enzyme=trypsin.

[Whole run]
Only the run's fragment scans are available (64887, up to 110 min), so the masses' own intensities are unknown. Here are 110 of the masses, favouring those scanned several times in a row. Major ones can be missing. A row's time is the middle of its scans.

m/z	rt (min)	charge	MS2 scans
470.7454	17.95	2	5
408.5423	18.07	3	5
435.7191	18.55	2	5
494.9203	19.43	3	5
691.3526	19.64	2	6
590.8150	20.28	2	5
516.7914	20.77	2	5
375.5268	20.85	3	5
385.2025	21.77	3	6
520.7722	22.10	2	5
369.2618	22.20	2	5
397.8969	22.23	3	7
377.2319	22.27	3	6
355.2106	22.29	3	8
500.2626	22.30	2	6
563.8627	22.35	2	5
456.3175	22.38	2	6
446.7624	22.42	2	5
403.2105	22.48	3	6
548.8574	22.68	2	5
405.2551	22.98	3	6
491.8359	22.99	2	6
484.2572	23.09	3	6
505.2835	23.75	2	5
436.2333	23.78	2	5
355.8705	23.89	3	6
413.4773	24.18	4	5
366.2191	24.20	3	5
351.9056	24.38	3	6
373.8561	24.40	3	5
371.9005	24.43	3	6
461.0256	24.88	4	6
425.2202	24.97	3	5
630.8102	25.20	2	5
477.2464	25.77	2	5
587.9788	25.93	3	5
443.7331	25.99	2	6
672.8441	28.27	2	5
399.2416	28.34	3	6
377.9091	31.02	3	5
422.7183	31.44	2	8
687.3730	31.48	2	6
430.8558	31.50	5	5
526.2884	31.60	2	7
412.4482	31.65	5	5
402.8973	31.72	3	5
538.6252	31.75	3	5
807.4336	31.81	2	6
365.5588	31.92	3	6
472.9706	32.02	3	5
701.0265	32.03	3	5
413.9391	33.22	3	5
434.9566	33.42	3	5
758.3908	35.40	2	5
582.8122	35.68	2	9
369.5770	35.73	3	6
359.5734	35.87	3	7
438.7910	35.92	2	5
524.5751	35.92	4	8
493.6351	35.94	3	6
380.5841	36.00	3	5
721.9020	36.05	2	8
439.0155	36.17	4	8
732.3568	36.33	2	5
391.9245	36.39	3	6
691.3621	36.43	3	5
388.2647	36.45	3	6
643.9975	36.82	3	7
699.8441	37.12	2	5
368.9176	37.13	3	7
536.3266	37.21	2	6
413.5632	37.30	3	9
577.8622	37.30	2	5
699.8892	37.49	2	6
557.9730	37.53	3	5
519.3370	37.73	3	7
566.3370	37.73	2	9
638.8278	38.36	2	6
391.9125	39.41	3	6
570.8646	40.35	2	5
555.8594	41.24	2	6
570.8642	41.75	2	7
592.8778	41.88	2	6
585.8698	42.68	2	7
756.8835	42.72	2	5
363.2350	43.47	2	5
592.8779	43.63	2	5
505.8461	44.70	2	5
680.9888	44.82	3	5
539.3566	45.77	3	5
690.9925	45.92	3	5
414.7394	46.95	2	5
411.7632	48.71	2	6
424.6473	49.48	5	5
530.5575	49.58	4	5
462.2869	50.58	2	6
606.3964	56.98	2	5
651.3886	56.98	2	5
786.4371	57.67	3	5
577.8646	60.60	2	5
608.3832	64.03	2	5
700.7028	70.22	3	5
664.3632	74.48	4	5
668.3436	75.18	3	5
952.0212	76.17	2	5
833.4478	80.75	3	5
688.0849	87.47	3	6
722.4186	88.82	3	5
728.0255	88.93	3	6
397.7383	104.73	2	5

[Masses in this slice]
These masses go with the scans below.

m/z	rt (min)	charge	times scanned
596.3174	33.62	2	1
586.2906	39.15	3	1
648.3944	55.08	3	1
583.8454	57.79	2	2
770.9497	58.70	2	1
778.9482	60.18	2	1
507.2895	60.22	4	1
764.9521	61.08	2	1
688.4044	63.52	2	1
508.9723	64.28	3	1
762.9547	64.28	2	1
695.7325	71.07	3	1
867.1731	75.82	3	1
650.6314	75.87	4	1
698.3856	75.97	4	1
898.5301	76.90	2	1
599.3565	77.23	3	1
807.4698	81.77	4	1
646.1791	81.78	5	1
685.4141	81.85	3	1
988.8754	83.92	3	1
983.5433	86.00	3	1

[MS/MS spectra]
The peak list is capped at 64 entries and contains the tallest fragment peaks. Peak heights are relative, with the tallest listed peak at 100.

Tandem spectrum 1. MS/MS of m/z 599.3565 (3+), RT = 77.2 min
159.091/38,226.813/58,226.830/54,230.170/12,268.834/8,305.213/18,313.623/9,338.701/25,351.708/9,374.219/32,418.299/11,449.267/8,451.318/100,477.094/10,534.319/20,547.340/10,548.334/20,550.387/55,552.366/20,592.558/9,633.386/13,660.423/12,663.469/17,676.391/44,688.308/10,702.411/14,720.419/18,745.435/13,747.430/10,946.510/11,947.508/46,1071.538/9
Potential peptides:
1. [TMTpro]-GSVQAAEWLVK[TMTpro]	very strong
Fragment matches: y1 451.318, y2 550.387, b7 947.508, b4 676.391, imm. W 159.091, b3 548.334, tag ion 305.213, y3 663.469, b5 747.430, b2 449.267

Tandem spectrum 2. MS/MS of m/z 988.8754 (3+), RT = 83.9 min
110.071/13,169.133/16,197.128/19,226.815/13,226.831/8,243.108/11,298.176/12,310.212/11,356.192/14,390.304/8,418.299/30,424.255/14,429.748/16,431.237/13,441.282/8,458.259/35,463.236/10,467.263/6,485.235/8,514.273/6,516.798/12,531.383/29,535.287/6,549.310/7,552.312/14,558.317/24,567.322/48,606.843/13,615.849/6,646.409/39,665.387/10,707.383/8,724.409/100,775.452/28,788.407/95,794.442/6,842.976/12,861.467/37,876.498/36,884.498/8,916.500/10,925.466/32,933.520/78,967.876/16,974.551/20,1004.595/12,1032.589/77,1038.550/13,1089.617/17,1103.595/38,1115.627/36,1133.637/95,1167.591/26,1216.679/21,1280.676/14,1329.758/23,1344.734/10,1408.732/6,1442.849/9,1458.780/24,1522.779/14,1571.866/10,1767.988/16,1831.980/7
Potential peptides:
1. [TMTpro]-LIDETGVTPVINQIELHPLM[Oxidation]QQR	very strong
Fragment matches: y6-CH4SO 724.409, b8 1133.637, y6 788.407, b6 933.520, b7 1032.589, b3 646.409, y9-CH4SO 1103.595, y7-CH4SO 861.467, b5 876.498, b8-H2O 1115.627, y7 925.466, b1 418.299, b2 531.383, b4 775.452, y9 1167.591, y12-CH4SO 1458.780, b10 1329.758, y10-CH4SO 1216.679, y8-CH4SO 974.551, int PV 197.128, int PV-CO 169.133, y15-CH4SO 1767.988, int PVIN 424.255, int PVINQ 552.312, y10 1280.676, int INQ 356.192, y12 1522.779, y3 431.237, y8 1038.550, imm. H 110.071, int VTP 298.176, a7 1004.595, int NQ 243.108, int PVI 310.212, y13-CH4SO 1571.866, y7++ 463.236, y15++ 916.500, y11-CH4SO 1344.734, b11 1442.849, a1 390.304, y15-CH4SO++ 884.498, int NQIE 485.235, y15 1831.980, y11 1408.732, y4-CH4SO 514.273

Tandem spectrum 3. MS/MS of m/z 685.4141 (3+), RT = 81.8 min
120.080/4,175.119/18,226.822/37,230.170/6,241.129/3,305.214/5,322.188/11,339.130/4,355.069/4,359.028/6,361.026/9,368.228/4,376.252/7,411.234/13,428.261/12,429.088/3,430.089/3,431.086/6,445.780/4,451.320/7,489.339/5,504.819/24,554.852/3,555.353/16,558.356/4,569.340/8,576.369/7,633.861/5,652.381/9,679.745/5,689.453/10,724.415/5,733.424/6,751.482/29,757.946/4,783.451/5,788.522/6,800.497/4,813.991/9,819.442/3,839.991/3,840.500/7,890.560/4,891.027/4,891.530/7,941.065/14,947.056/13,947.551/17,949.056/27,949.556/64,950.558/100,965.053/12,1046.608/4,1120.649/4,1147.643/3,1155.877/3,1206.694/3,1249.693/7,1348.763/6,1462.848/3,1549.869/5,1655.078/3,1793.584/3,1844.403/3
Potential peptides:
1. [TMTpro]-AISLVEETRPLLPGVR	very strong
Fragment matches: y7 751.482, y9++ 504.819, y1 175.119, y4-NH3 411.234, y4 428.261, b4 689.453, b9++ 652.381, b12++ 813.991, y10++ 569.340, b1 376.252, b3 576.369, y11-NH3 1249.693, b14++ iso1 891.530, y12-NH3 1348.763, b5 788.522, y14++ 783.451, b2 489.339, parent-NH3+++ 679.745, tag ion 305.214, y11++ 633.861, y8-NH3++ 445.780, y8-NH3 890.560, b14++ 891.027, y10-NH3 1120.649, b3-H2O 558.356, b7 1046.608, y15++ 839.991, b8 1147.643

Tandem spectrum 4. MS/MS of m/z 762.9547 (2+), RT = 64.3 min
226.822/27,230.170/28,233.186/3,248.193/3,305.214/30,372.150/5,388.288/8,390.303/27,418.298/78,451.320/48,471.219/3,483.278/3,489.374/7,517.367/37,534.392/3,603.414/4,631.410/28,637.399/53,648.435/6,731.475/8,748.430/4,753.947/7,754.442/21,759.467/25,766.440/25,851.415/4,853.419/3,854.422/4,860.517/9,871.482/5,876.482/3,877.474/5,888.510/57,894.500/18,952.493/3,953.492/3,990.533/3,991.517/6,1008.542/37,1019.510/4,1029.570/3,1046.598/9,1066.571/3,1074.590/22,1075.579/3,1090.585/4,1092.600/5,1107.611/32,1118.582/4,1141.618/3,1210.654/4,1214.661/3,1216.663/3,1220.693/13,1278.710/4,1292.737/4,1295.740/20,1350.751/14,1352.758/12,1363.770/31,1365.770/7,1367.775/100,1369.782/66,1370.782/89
Potential peptides:
1. [TMTpro]-LVNQEWK[TMTpro]	very strong
Fragment matches: b1 418.298, b5 888.510, y2 637.399, y1 451.320, b2 517.367, y5 1008.542, y6 1107.611, tag ion 305.214, b3 631.410, a1 390.303, y3 766.440, b4 759.467, b6 1074.590, parent-NH3++ 754.442, y4 894.500, a6 1046.598, a5 860.517, a4 731.475, a2 489.374, parent-H2O++ 753.947, y5-NH3 991.517, b5-NH3 871.482, int NQE 372.150, y4-NH3 877.474, a3 603.414, y3-H2O 748.430, y6-NH3 1090.585, y4-H2O 876.482, int VNQE 471.219, y5-H2O 990.533

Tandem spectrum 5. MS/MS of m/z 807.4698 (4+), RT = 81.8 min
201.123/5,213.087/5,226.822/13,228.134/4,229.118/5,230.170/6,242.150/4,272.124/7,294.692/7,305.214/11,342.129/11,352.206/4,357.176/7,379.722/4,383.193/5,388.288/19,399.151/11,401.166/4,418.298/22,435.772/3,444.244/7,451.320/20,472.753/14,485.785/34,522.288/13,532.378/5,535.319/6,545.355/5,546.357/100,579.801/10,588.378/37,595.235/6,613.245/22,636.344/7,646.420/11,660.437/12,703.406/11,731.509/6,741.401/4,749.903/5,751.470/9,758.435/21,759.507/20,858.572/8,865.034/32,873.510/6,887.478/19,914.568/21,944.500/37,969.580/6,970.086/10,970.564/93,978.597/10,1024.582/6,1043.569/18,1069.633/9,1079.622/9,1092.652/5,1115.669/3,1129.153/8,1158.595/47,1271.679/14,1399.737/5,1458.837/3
Potential peptides:
1. [TMTpro]-LQPDEGVDIQVLNK[TMTpro]VPGLDHK[TMTpro]	very strong
Fragment matches: b2 546.357, y6 970.564, b8 1158.595, b6 944.500, y2 588.378, y6++ 485.785, y10++ 865.034, int PDEGVD 613.245, b1 418.298, y11++ 914.568, b4 758.435, int VLNK[TMTpro] 759.507, y1 451.320, b5 887.478, b7 1043.569, b9 1271.679, int LNK[TMTpro] 660.437, int NK[TMTpro]V 646.420, int PDEG 399.151, y3 703.406, int PDE 342.129, tag ion 305.214, y12-NH3++ 970.086, y12++ 978.597, b14++ 1079.622, y7 1069.633, y8++ 751.470, b15++ 1129.153, int GVD 272.124, y2++ 294.692, int DIQ 357.176, y5 873.510, y7++ 535.319, int DI-CO 201.123, int PD 213.087, int DI 229.118, y14++ 1092.652, b10 1399.737, int K[TMTpro]V 532.378, int PGLD 383.193, int DEGV 401.166, y3++ 352.206, int IQ 242.150, int QV 228.134

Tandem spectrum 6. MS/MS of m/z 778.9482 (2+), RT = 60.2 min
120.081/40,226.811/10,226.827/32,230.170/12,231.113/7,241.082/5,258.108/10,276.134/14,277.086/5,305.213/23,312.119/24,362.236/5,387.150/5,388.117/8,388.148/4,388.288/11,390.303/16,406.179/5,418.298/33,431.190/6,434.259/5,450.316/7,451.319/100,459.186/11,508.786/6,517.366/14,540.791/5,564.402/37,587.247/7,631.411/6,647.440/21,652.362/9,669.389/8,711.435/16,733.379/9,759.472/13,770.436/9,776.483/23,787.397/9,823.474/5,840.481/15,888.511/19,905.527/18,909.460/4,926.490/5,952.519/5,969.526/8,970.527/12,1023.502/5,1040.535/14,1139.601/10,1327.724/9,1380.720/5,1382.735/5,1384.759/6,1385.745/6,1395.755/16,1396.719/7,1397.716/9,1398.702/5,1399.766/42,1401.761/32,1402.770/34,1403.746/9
Relative to scan 4, the neutral mass is about 31.99 Da heavier. Shared peaks include scan 4's b1, b2, b3, b4, b5 and y1. Shifted by that mass: that scan's y2 to 669.389, y4 to 926.490, y5 to 1040.535, y6 to 1139.601.
Potential peptides:
1. [TMTpro]-LVNQEW[Dioxidation]K[TMTpro]	strong
Fragment matches: y1 451.319, b1 418.298, tag ion 305.213, b5 888.511, a1 390.303, b2 517.366, y5 1040.535, b4 759.472, y6 1139.601, y2-NH3 652.362, parent-NH3++ 770.436, y2 669.389, b3 631.411, y4 926.490, y5-NH3 1023.502, y4-NH3 909.460

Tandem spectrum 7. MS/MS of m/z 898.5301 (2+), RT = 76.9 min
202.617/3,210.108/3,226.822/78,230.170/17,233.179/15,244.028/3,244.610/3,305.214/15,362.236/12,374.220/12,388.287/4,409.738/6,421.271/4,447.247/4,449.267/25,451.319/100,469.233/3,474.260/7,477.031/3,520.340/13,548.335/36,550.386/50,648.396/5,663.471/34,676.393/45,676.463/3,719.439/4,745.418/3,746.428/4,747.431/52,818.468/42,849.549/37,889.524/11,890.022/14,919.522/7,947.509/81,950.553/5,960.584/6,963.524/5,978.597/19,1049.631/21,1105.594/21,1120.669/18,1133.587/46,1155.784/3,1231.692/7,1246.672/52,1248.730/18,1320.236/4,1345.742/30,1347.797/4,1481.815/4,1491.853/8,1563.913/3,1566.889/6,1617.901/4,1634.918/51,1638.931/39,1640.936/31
The same neutral mass as scan 1, in a different charge state and at about the same time. Recurring here: that scan's b2, b3, b4, b5, b7, y1, y2 and y3.
Potential peptides:
1. [TMTpro]-GSVQAAEWLVK[TMTpro]	very strong
Fragment matches: y1 451.319, b7 947.509, b5 747.431, b9 1246.672, y2 550.386, b8 1133.587, b4 676.393, b6 818.468, y4 849.549, b3 548.335, y3 663.471, b10 1345.742, b2 449.267, a8 1105.594, y6 1049.631, y5 978.597, y7 1120.669, y8 1248.730, tag ion 305.214, parent-NH3++ 890.022, a3 520.340, b1 362.236, parent-H2O++ 889.524, y8-NH3 1231.692, y5-H2O 960.584, a4 648.396, y9 1347.797, a2 421.271, a5 719.439

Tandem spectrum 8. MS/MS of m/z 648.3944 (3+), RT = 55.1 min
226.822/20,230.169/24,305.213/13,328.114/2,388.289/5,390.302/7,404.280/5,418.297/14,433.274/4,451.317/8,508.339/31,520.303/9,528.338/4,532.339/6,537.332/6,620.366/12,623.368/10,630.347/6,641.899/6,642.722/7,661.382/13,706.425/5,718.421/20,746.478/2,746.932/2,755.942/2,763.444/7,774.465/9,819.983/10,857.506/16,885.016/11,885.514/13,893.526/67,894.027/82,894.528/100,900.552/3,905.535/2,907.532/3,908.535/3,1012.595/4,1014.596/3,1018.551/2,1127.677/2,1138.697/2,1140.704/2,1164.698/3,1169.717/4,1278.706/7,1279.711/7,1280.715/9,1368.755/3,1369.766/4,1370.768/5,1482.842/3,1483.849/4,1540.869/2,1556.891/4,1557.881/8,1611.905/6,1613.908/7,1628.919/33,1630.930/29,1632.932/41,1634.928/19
Potential peptides:
1. [TMTpro]-LNELNK[TMTpro]DGK[TMTpro]	very strong
Fragment matches: y2 508.339, b7++ 718.421, b1 418.297, tag ion 305.213, b3 661.382, y3 623.368, b4 774.465, y1 451.317, y8++ 763.444, parent-NH3+++ 642.722, a1 390.302, b2 532.339, y6++ 641.899, y7++ 706.425, y4++ 528.338, y5 1169.717, b8++ 746.932

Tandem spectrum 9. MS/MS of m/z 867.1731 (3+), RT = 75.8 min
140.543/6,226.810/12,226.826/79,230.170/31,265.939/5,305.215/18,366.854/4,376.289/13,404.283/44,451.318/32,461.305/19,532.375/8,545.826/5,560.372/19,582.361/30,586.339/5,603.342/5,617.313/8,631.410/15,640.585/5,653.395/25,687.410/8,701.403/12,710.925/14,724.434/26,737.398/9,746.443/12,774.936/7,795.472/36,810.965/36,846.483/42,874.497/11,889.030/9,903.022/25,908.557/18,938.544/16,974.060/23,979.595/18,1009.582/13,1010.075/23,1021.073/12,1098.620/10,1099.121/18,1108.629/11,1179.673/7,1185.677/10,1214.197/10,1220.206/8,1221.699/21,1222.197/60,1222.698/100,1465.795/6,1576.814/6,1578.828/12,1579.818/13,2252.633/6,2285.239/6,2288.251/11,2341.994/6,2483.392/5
Potential peptides:
1. [TMTpro]-VGVAGGENK[TMTpro]AEAIAAAMK[TMTpro]	very strong
Fragment matches: b1 404.283, b12++ 846.483, y5 795.472, b11++ 810.965, y1 451.318, y2 582.361, y4 724.434, y3 653.395, b13++ 903.022, b16++ iso1 1010.075, b15++ 974.060, b2 461.305, b3 560.372, tag ion 305.215, y7 979.595, y6 908.557, y17++ iso1 1099.121, b14++ 938.544, b4 631.410, b9++ 710.925, b16++ 1009.582, a1 376.289, b10++ 746.443, b7 874.497, y8 1108.629, y17++ 1098.620, a3 532.375, y9 1179.673

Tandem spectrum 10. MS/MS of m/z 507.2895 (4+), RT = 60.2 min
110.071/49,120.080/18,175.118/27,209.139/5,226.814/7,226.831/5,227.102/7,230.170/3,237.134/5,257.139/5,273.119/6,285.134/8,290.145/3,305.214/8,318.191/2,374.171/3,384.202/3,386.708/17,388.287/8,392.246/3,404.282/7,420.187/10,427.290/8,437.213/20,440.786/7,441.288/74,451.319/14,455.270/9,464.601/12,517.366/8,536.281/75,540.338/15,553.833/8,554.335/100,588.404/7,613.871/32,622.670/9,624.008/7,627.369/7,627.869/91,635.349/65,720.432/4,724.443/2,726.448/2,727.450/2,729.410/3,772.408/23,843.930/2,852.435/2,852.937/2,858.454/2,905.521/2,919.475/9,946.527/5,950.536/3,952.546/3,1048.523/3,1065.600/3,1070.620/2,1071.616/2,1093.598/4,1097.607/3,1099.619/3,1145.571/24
Potential peptides:
1. [TMTpro]-SGK[TMTpro]PEFHVVFDR	very strong
Fragment matches: b5++ 554.335, b6++ 627.869, y4 536.281, b3++ 441.288, y5 635.349, imm. H 110.071, y1 175.118, y9 1145.571, y6 772.408, y3 437.213, imm. F 120.080, y6++ 386.708, b7+++ 464.601, y3-NH3 420.187, y7 919.475, int FH 285.134, tag ion 305.214, int PE 227.102, y2-NH3 273.119, int HV 237.134, int HV-CO 209.139, int FH-CO 257.139, b1 392.246, y8 1048.523, y2 290.145, int PEF 374.171, int FHV 384.202

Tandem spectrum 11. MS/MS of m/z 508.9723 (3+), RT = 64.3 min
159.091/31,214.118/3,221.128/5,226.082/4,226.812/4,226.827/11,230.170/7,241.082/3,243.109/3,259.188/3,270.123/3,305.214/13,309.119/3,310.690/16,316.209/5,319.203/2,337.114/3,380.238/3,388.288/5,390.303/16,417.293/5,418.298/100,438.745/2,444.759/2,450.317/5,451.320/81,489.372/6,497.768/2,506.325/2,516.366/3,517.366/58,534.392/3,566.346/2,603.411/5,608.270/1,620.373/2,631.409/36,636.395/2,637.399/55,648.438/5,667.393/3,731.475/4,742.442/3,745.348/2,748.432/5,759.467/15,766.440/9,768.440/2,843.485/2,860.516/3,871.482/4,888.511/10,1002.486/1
The same neutral mass as scan 4, at another charge and at about the same time. Shared peaks include scan 4's b1, b2, b3, b4, b5, y1, y2 and y3.
Potential peptides:
1. [TMTpro]-LVNQEWK[TMTpro]	very strong
Fragment matches: b1 418.298, y1 451.320, b2 517.366, y2 637.399, b3 631.409, imm. W 159.091, y2-NH3++ 310.690, a1 390.303, b4 759.467, tag ion 305.214, b5 888.511, y3 766.440, a2 489.372, a3 603.411, y3-H2O 748.432, a4 731.475, b5-NH3 871.482, int NQ 243.109, int VN 214.118, b4-NH3 742.442, a5 860.516, y2++ 319.203, y2-NH3 620.373, y4-H2O++ 438.745

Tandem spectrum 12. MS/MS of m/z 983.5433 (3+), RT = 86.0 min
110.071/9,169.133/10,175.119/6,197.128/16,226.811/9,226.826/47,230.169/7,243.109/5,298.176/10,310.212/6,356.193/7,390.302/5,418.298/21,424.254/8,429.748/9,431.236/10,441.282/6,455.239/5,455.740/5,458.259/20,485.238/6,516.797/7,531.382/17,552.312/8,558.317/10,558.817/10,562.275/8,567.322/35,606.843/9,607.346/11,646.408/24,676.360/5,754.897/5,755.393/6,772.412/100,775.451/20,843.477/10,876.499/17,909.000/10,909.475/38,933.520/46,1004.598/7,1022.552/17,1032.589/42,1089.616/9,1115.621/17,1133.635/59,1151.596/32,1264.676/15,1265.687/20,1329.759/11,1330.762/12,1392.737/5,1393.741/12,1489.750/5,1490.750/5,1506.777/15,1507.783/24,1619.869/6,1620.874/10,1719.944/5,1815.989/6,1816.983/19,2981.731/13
Compared with scan 2, the neutral mass is about 16.00 Da lighter. The peaks in common include that scan's b3, b4, b5, b6, b7, b8, b10 and y3. Moved by the same mass, divided by the ion's charge: scan 2's y6 to 772.412, y7 to 909.475, y7++ to 455.239, y8 to 1022.552, y9 to 1151.596.
Potential peptides:
1. [TMTpro]-LIDETGVTPVINQIELHPLMQQR	very strong
Fragment matches: y6 772.412, b8 1133.635, b6 933.520, b7 1032.589, y7 909.475, y9 1151.596, y12 iso1 1507.783, b3 646.408, b1 418.298, y10 iso1 1265.687, b4 775.451, b8-H2O 1115.621, b5 876.499, y8 1022.552, b2 531.382, int PV 197.128, y12 1506.777, y10 1264.676, b10 iso1 1330.762, b10 1329.759, y13 iso1 1620.874, y3 431.236, int PV-CO 169.133, int VTP 298.176, imm. H 110.071, int PVINQ 552.312, int PVIN 424.254, y4 562.275, int INQ 356.193, a7 1004.598, y1 175.119, y6-NH3 755.393, int PVI 310.212, y15 1815.989, int NQIE 485.238, y13 1619.869, a1 390.302, y11 1392.737, int NQ 243.109, y12-NH3 iso1 1490.750, y12-NH3 1489.750, y7++ iso1 455.740, y7++ 455.239

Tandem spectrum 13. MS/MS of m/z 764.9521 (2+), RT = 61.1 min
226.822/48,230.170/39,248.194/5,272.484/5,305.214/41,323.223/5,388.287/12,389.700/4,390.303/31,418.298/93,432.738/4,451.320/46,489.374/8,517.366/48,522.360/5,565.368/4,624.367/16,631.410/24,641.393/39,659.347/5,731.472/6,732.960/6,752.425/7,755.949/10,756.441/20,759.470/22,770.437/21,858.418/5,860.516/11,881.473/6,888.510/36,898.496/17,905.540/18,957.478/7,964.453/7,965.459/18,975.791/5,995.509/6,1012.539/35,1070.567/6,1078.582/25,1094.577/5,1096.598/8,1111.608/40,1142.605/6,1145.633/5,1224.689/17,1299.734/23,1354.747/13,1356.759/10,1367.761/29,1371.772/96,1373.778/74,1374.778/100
Relative to scan 11, the neutral mass is about 3.99 Da heavier. The peaks in common include scan 11's b1, b2, b3, b4, b5 and y1. Shifted by that mass: scan 11's y2 to 641.393, y3 to 770.437.
Potential peptides:
1. [TMTpro]-LVNQEW[Trp->Kynurenin]K[TMTpro]	strong
Fragment matches: b1 418.298, b2 517.366, y1 451.320, tag ion 305.214, y6 1111.608, y2 641.393, b5 888.510, y5 1012.539, a1 390.303, b6 1078.582, b3 631.410, b4 759.470, y3 770.437, parent-NH3++ 756.441, y4 898.496, y2-NH3 624.367, a5 860.516, parent-H2O++ 755.949, a2 489.374, y3-H2O 752.425, a4 731.472, y5-NH3 995.509, y4-NH3 881.473, y6-NH3 1094.577

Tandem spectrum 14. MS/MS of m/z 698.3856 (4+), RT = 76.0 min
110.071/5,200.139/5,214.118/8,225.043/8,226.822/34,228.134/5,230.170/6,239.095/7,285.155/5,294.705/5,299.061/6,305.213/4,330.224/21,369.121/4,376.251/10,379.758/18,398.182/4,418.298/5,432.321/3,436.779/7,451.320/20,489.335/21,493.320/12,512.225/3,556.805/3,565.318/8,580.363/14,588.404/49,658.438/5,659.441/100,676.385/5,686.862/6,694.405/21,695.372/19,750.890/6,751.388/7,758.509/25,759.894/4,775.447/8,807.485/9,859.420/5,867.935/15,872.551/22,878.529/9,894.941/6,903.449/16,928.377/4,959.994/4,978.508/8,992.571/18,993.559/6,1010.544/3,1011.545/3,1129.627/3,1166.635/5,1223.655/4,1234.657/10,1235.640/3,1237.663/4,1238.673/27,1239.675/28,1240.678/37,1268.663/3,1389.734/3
Potential peptides:
1. [TMTpro]-ALVAVNLASEEPYHNALNEK[TMTpro]	very strong
Fragment matches: b4 659.441, b3 588.404, b5 758.509, b6 872.551, b2 489.335, y3 694.405, y1 451.320, y9++ 695.372, y6 992.571, y13++ 903.449, y12++ 867.935, y2 580.363, b1 376.251, y5 878.529, y4 807.485, y7++ 565.318, int VN 214.118, y10-NH3++ 751.388, y10-H2O++ 750.890, y9-NH3++ 686.862, y13-NH3++ 894.941, int AVN 285.155, imm. H 110.071, y12-NH3++ 859.420, int NL-CO 200.139, int NL 228.134, int PYH 398.182, y14++ 959.994, y10++ 759.894, tag ion 305.213, int PYHN 512.225, y7-NH3++ 556.805, y9 1389.734, y7 1129.627

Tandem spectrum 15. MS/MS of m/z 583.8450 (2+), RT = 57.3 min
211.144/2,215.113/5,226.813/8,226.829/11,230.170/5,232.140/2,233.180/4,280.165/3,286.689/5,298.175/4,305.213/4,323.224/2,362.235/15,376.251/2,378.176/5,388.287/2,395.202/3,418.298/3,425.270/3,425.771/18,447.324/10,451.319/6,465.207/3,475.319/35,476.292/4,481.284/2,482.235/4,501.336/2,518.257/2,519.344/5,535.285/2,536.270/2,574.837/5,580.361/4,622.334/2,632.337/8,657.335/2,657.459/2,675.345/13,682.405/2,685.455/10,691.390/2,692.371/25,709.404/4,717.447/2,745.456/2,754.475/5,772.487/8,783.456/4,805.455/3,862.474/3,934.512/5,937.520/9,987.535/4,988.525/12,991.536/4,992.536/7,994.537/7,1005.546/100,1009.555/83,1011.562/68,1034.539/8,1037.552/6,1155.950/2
Potential peptides:
1. [TMTpro]-GIPLSYGR	very strong
Fragment matches: b2 475.319, y6 692.371, b1 362.235, y6-NH3 675.345, b4 685.455, a2 447.324, b5 772.487, b5-H2O 754.475, y2-NH3 215.113, y3-NH3 378.176, parent-H2O++ 574.837, tag ion 305.213, int PLS 298.175, y4 482.235, y3 395.202, int PLS-H2O 280.165, y4-NH3 465.207, y7 805.455, y2 232.140, int PLSYG 518.257, a4 657.459

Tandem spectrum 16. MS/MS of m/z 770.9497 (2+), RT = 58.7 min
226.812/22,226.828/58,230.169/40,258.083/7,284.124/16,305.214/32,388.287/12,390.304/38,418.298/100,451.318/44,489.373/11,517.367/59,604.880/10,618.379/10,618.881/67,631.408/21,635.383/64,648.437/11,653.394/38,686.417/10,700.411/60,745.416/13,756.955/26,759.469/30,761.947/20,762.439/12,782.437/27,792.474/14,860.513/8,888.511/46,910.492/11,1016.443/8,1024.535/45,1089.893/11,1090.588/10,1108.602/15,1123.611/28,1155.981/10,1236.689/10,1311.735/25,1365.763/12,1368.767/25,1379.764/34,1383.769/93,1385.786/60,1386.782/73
Against scan 11, the neutral mass is about 15.99 Da heavier. Shared peaks include scan 11's b1, b2, b3, b4, b5 and y1. Moved by the same mass: scan 11's y2 to 653.394, y3 to 782.437.
Potential peptides:
1. [TMTpro]-LVNQEW[Oxidation]K[TMTpro]	strong
Fragment matches: b1 418.298, y2-H2O 635.383, b2 517.367, b5 888.511, y5 1024.535, y1 451.318, y2 653.394, a1 390.304, tag ion 305.214, b4 759.469, y6 1123.611, y3 782.437, b3 631.408, parent-H2O++ 761.947, parent-NH3++ 762.439, a2 489.373, y4 910.492, b6 1090.588, a5 860.513

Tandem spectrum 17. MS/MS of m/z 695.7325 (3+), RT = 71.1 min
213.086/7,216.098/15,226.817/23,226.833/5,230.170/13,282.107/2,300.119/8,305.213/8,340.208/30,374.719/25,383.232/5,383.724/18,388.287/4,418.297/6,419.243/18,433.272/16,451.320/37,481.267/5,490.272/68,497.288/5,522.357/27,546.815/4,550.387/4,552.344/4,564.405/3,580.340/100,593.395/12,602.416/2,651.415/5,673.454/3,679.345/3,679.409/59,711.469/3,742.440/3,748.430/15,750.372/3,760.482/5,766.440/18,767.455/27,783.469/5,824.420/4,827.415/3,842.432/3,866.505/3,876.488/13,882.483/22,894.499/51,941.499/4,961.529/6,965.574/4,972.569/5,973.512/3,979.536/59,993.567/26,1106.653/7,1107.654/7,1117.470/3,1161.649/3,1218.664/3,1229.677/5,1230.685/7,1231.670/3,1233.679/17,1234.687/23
Potential peptides:
1. [TMTpro]-GAFVSQVLPN[Deamidated]SSAAK[TMTpro]	very strong
Fragment matches: b3 580.340, y7++ 490.272, y7 979.536, b4 679.409, b6 894.499, y1 451.320, y5 767.455, y2 522.357, b7 993.567, y6 882.483, b5 766.440, b2 433.272, int SQ 216.098, b5-H2O 748.430, b6-H2O 876.488, y3 593.395, int PN[Deamidated]S 300.119, tag ion 305.213, b8 iso1 1107.654, int PN[Deamidated] 213.086, b8 1106.653, y7-H2O 961.529, y7-H2O++ 481.267, a4 651.415, a7 965.574, y8++ 546.815, a3 552.344, a6 866.505, int PN[Deamidated]S-H2O 282.107

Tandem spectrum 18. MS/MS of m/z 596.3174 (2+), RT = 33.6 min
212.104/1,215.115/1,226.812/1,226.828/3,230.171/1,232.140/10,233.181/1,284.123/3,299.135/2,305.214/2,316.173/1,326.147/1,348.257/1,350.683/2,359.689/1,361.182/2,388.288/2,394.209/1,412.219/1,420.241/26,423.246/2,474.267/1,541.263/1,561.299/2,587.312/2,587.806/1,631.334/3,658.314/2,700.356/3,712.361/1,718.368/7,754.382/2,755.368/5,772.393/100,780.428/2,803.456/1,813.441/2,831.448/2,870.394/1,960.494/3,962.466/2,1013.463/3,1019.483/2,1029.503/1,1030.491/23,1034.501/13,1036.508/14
Potential peptides:
1. [TMTpro]-DPNSIEGR	very strong
Fragment matches: y7 772.393, b1 420.241, y2 232.140, b4 718.368, y7-NH3 755.368, b6 960.494, b4-H2O 700.356, b3 631.334, tag ion 305.214, y7-H2O 754.382, int PNS 299.135, parent-H2O++ 587.312, y6-NH3 658.314, b5 831.448, b5-H2O 813.441, y3 361.182, y5 561.299, int PNSIE 541.263, y2-NH3 215.115, a5 803.456, int PNSI 412.219, parent-NH3++ 587.806, int PN 212.104, y4 474.267

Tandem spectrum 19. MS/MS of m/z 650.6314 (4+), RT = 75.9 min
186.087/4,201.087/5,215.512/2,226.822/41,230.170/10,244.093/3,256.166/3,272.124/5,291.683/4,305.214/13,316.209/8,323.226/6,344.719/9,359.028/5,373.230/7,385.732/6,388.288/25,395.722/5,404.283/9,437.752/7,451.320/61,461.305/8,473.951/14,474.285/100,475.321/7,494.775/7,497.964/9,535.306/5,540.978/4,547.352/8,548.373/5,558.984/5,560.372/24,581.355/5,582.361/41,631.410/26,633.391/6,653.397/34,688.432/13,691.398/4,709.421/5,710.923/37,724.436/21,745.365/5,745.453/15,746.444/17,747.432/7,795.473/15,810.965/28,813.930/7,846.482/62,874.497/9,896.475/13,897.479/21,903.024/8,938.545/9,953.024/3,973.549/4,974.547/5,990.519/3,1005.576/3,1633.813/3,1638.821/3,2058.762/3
The same neutral mass as scan 9, in a different charge state and at about the same time. Shared peaks include scan 9's b12++, b13++, b14++, y1, y2, y3, y4 and y5.
Potential peptides:
1. [TMTpro]-VGVAGGENK[TMTpro]AEAIAAAMK[TMTpro]	very strong
Fragment matches: b12++ 846.482, y1 451.320, y2 582.361, b9++ 710.923, y3 653.397, b11++ 810.965, b4 631.410, b3 560.372, y4 724.436, b10++ 746.444, y5 795.473, b6 745.453, tag ion 305.214, b5 688.432, b1 404.283, b7 874.497, b14++ 938.545, int NK[TMTpro] 547.352, b2 461.305, b13++ 903.024, int ENK[TMTpro]A 747.432, int K[TMTpro]AE 633.391, int AEA 272.124, int AE 201.087, int AGG 186.087, y2++ 291.683, int EN 244.093, int AIA 256.166

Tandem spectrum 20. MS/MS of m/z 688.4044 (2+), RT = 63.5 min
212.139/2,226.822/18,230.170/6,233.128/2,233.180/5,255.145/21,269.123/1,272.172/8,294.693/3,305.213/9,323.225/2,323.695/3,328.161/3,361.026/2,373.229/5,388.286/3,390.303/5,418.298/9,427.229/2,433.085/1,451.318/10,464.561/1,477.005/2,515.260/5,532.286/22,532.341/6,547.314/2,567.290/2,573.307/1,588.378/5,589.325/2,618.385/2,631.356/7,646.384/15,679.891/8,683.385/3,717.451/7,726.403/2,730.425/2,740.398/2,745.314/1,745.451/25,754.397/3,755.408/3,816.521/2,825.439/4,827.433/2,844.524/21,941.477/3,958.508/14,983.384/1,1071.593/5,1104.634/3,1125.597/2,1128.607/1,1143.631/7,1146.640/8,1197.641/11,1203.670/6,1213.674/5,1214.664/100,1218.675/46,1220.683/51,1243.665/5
Potential peptides:
1. [TMTpro]-LNNVVPYPR	very strong
Fragment matches: b4 745.451, y4 532.286, y2-NH3 255.145, b5 844.524, b3 646.384, y8 958.508, b1 418.298, tag ion 305.213, y2 272.172, parent-NH3++ 679.891, y5 631.356, b2 532.341, a1 390.303, y4-NH3 515.260, int NNV 328.161, b7 1104.634, y8-NH3 941.477, a3 618.385, int NNVV 427.229, a5 816.521, y6 730.425, y7-NH3 827.433

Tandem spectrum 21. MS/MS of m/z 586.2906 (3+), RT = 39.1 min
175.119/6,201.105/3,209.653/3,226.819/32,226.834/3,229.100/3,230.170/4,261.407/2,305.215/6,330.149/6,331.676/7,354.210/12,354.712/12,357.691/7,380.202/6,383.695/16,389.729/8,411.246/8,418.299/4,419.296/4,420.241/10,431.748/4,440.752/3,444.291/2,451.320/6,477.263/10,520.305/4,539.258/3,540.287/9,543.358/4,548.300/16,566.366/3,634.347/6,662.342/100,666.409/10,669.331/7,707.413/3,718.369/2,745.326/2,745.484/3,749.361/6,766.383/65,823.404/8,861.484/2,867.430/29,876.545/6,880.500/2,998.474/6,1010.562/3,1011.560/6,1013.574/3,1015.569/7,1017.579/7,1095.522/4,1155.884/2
Potential peptides:
1. [TMTpro]-N[Deamidated]GANPMTPEEVHR	very strong
Fragment matches: b4 662.342, y6 766.383, y7 867.430, b3 548.300, y6++ 383.695, b2 477.263, b1 420.241, y4 540.287, y3 411.246, y5 669.331, y8 998.474, int PMT 330.149, y6-NH3 749.361, a4 634.347, y1 175.119, tag ion 305.215, y9 1095.522, a3 520.305, int PM-CO 201.105, y9-H2O++ 539.258, int PM 229.100

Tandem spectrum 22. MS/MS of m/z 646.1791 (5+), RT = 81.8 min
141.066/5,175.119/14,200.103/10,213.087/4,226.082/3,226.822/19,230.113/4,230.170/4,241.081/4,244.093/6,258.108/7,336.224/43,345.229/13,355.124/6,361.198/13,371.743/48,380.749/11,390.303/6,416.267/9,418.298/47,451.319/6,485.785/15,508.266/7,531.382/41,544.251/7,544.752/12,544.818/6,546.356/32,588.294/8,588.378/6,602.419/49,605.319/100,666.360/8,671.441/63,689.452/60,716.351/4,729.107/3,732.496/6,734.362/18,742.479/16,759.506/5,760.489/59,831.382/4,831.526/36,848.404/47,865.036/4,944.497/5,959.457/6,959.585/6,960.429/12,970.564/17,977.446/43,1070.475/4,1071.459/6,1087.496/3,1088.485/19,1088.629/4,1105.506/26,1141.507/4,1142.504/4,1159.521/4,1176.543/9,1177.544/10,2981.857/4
The same neutral mass as scan 5, at another charge and at about the same time. Recurring here: that scan's b1, b2, b6, y1, y2, y6, y6++ and y10++.
Potential peptides:
1. [TMTpro]-LQPDEGVDIQVLNK[TMTpro]VPGLDHK[TMTpro]	strong
Fragment matches: b1 418.298, b2 546.356, y6 970.564, y6++ 485.785, a1 390.303, y2 588.378, y1 451.319, b6 944.497, y10++ 865.036
Looks chimeric with: [TMTpro]-LLASAAQENEPFWR (3+), giving y1 175.119, y2 361.198, y3 508.266, b2 531.382, b3 602.419, y4 605.319, b4 689.452, y5 734.362, b5 760.489, b6 831.526, y6 848.404, b7 959.585, y7 977.446, b8 1088.629, y8 1105.506, y9 1176.543

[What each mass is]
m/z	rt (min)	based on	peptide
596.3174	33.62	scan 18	[TMTpro]-DPNSIEGR
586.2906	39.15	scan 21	[TMTpro]-N[Deamidated]GANPMTPEEVHR
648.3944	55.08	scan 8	[TMTpro]-LNELNK[TMTpro]DGK[TMTpro]
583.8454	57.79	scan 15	[TMTpro]-GIPLSYGR
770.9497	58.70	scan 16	[TMTpro]-LVNQEW[Oxidation]K[TMTpro]
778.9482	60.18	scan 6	[TMTpro]-LVNQEW[Dioxidation]K[TMTpro]
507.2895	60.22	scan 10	[TMTpro]-SGK[TMTpro]PEFHVVFDR
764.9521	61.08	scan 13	[TMTpro]-LVNQEW[Trp->Kynurenin]K[TMTpro]
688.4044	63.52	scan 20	[TMTpro]-LNNVVPYPR
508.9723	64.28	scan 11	[TMTpro]-LVNQEWK[TMTpro]
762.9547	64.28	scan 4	[TMTpro]-LVNQEWK[TMTpro]
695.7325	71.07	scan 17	[TMTpro]-GAFVSQVLPN[Deamidated]SSAAK[TMTpro]
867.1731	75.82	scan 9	[TMTpro]-VGVAGGENK[TMTpro]AEAIAAAMK[TMTpro]
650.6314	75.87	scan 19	[TMTpro]-VGVAGGENK[TMTpro]AEAIAAAMK[TMTpro]
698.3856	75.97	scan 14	[TMTpro]-ALVAVNLASEEPYHNALNEK[TMTpro]
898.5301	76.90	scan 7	[TMTpro]-GSVQAAEWLVK[TMTpro]
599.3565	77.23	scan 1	[TMTpro]-GSVQAAEWLVK[TMTpro]
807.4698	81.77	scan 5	[TMTpro]-LQPDEGVDIQVLNK[TMTpro]VPGLDHK[TMTpro]
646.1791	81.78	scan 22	[TMTpro]-LQPDEGVDIQVLNK[TMTpro]VPGLDHK[TMTpro]
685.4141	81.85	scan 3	[TMTpro]-AISLVEETRPLLPGVR
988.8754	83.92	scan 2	[TMTpro]-LIDETGVTPVINQIELHPLM[Oxidation]QQR
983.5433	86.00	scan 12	[TMTpro]-LIDETGVTPVINQIELHPLMQQR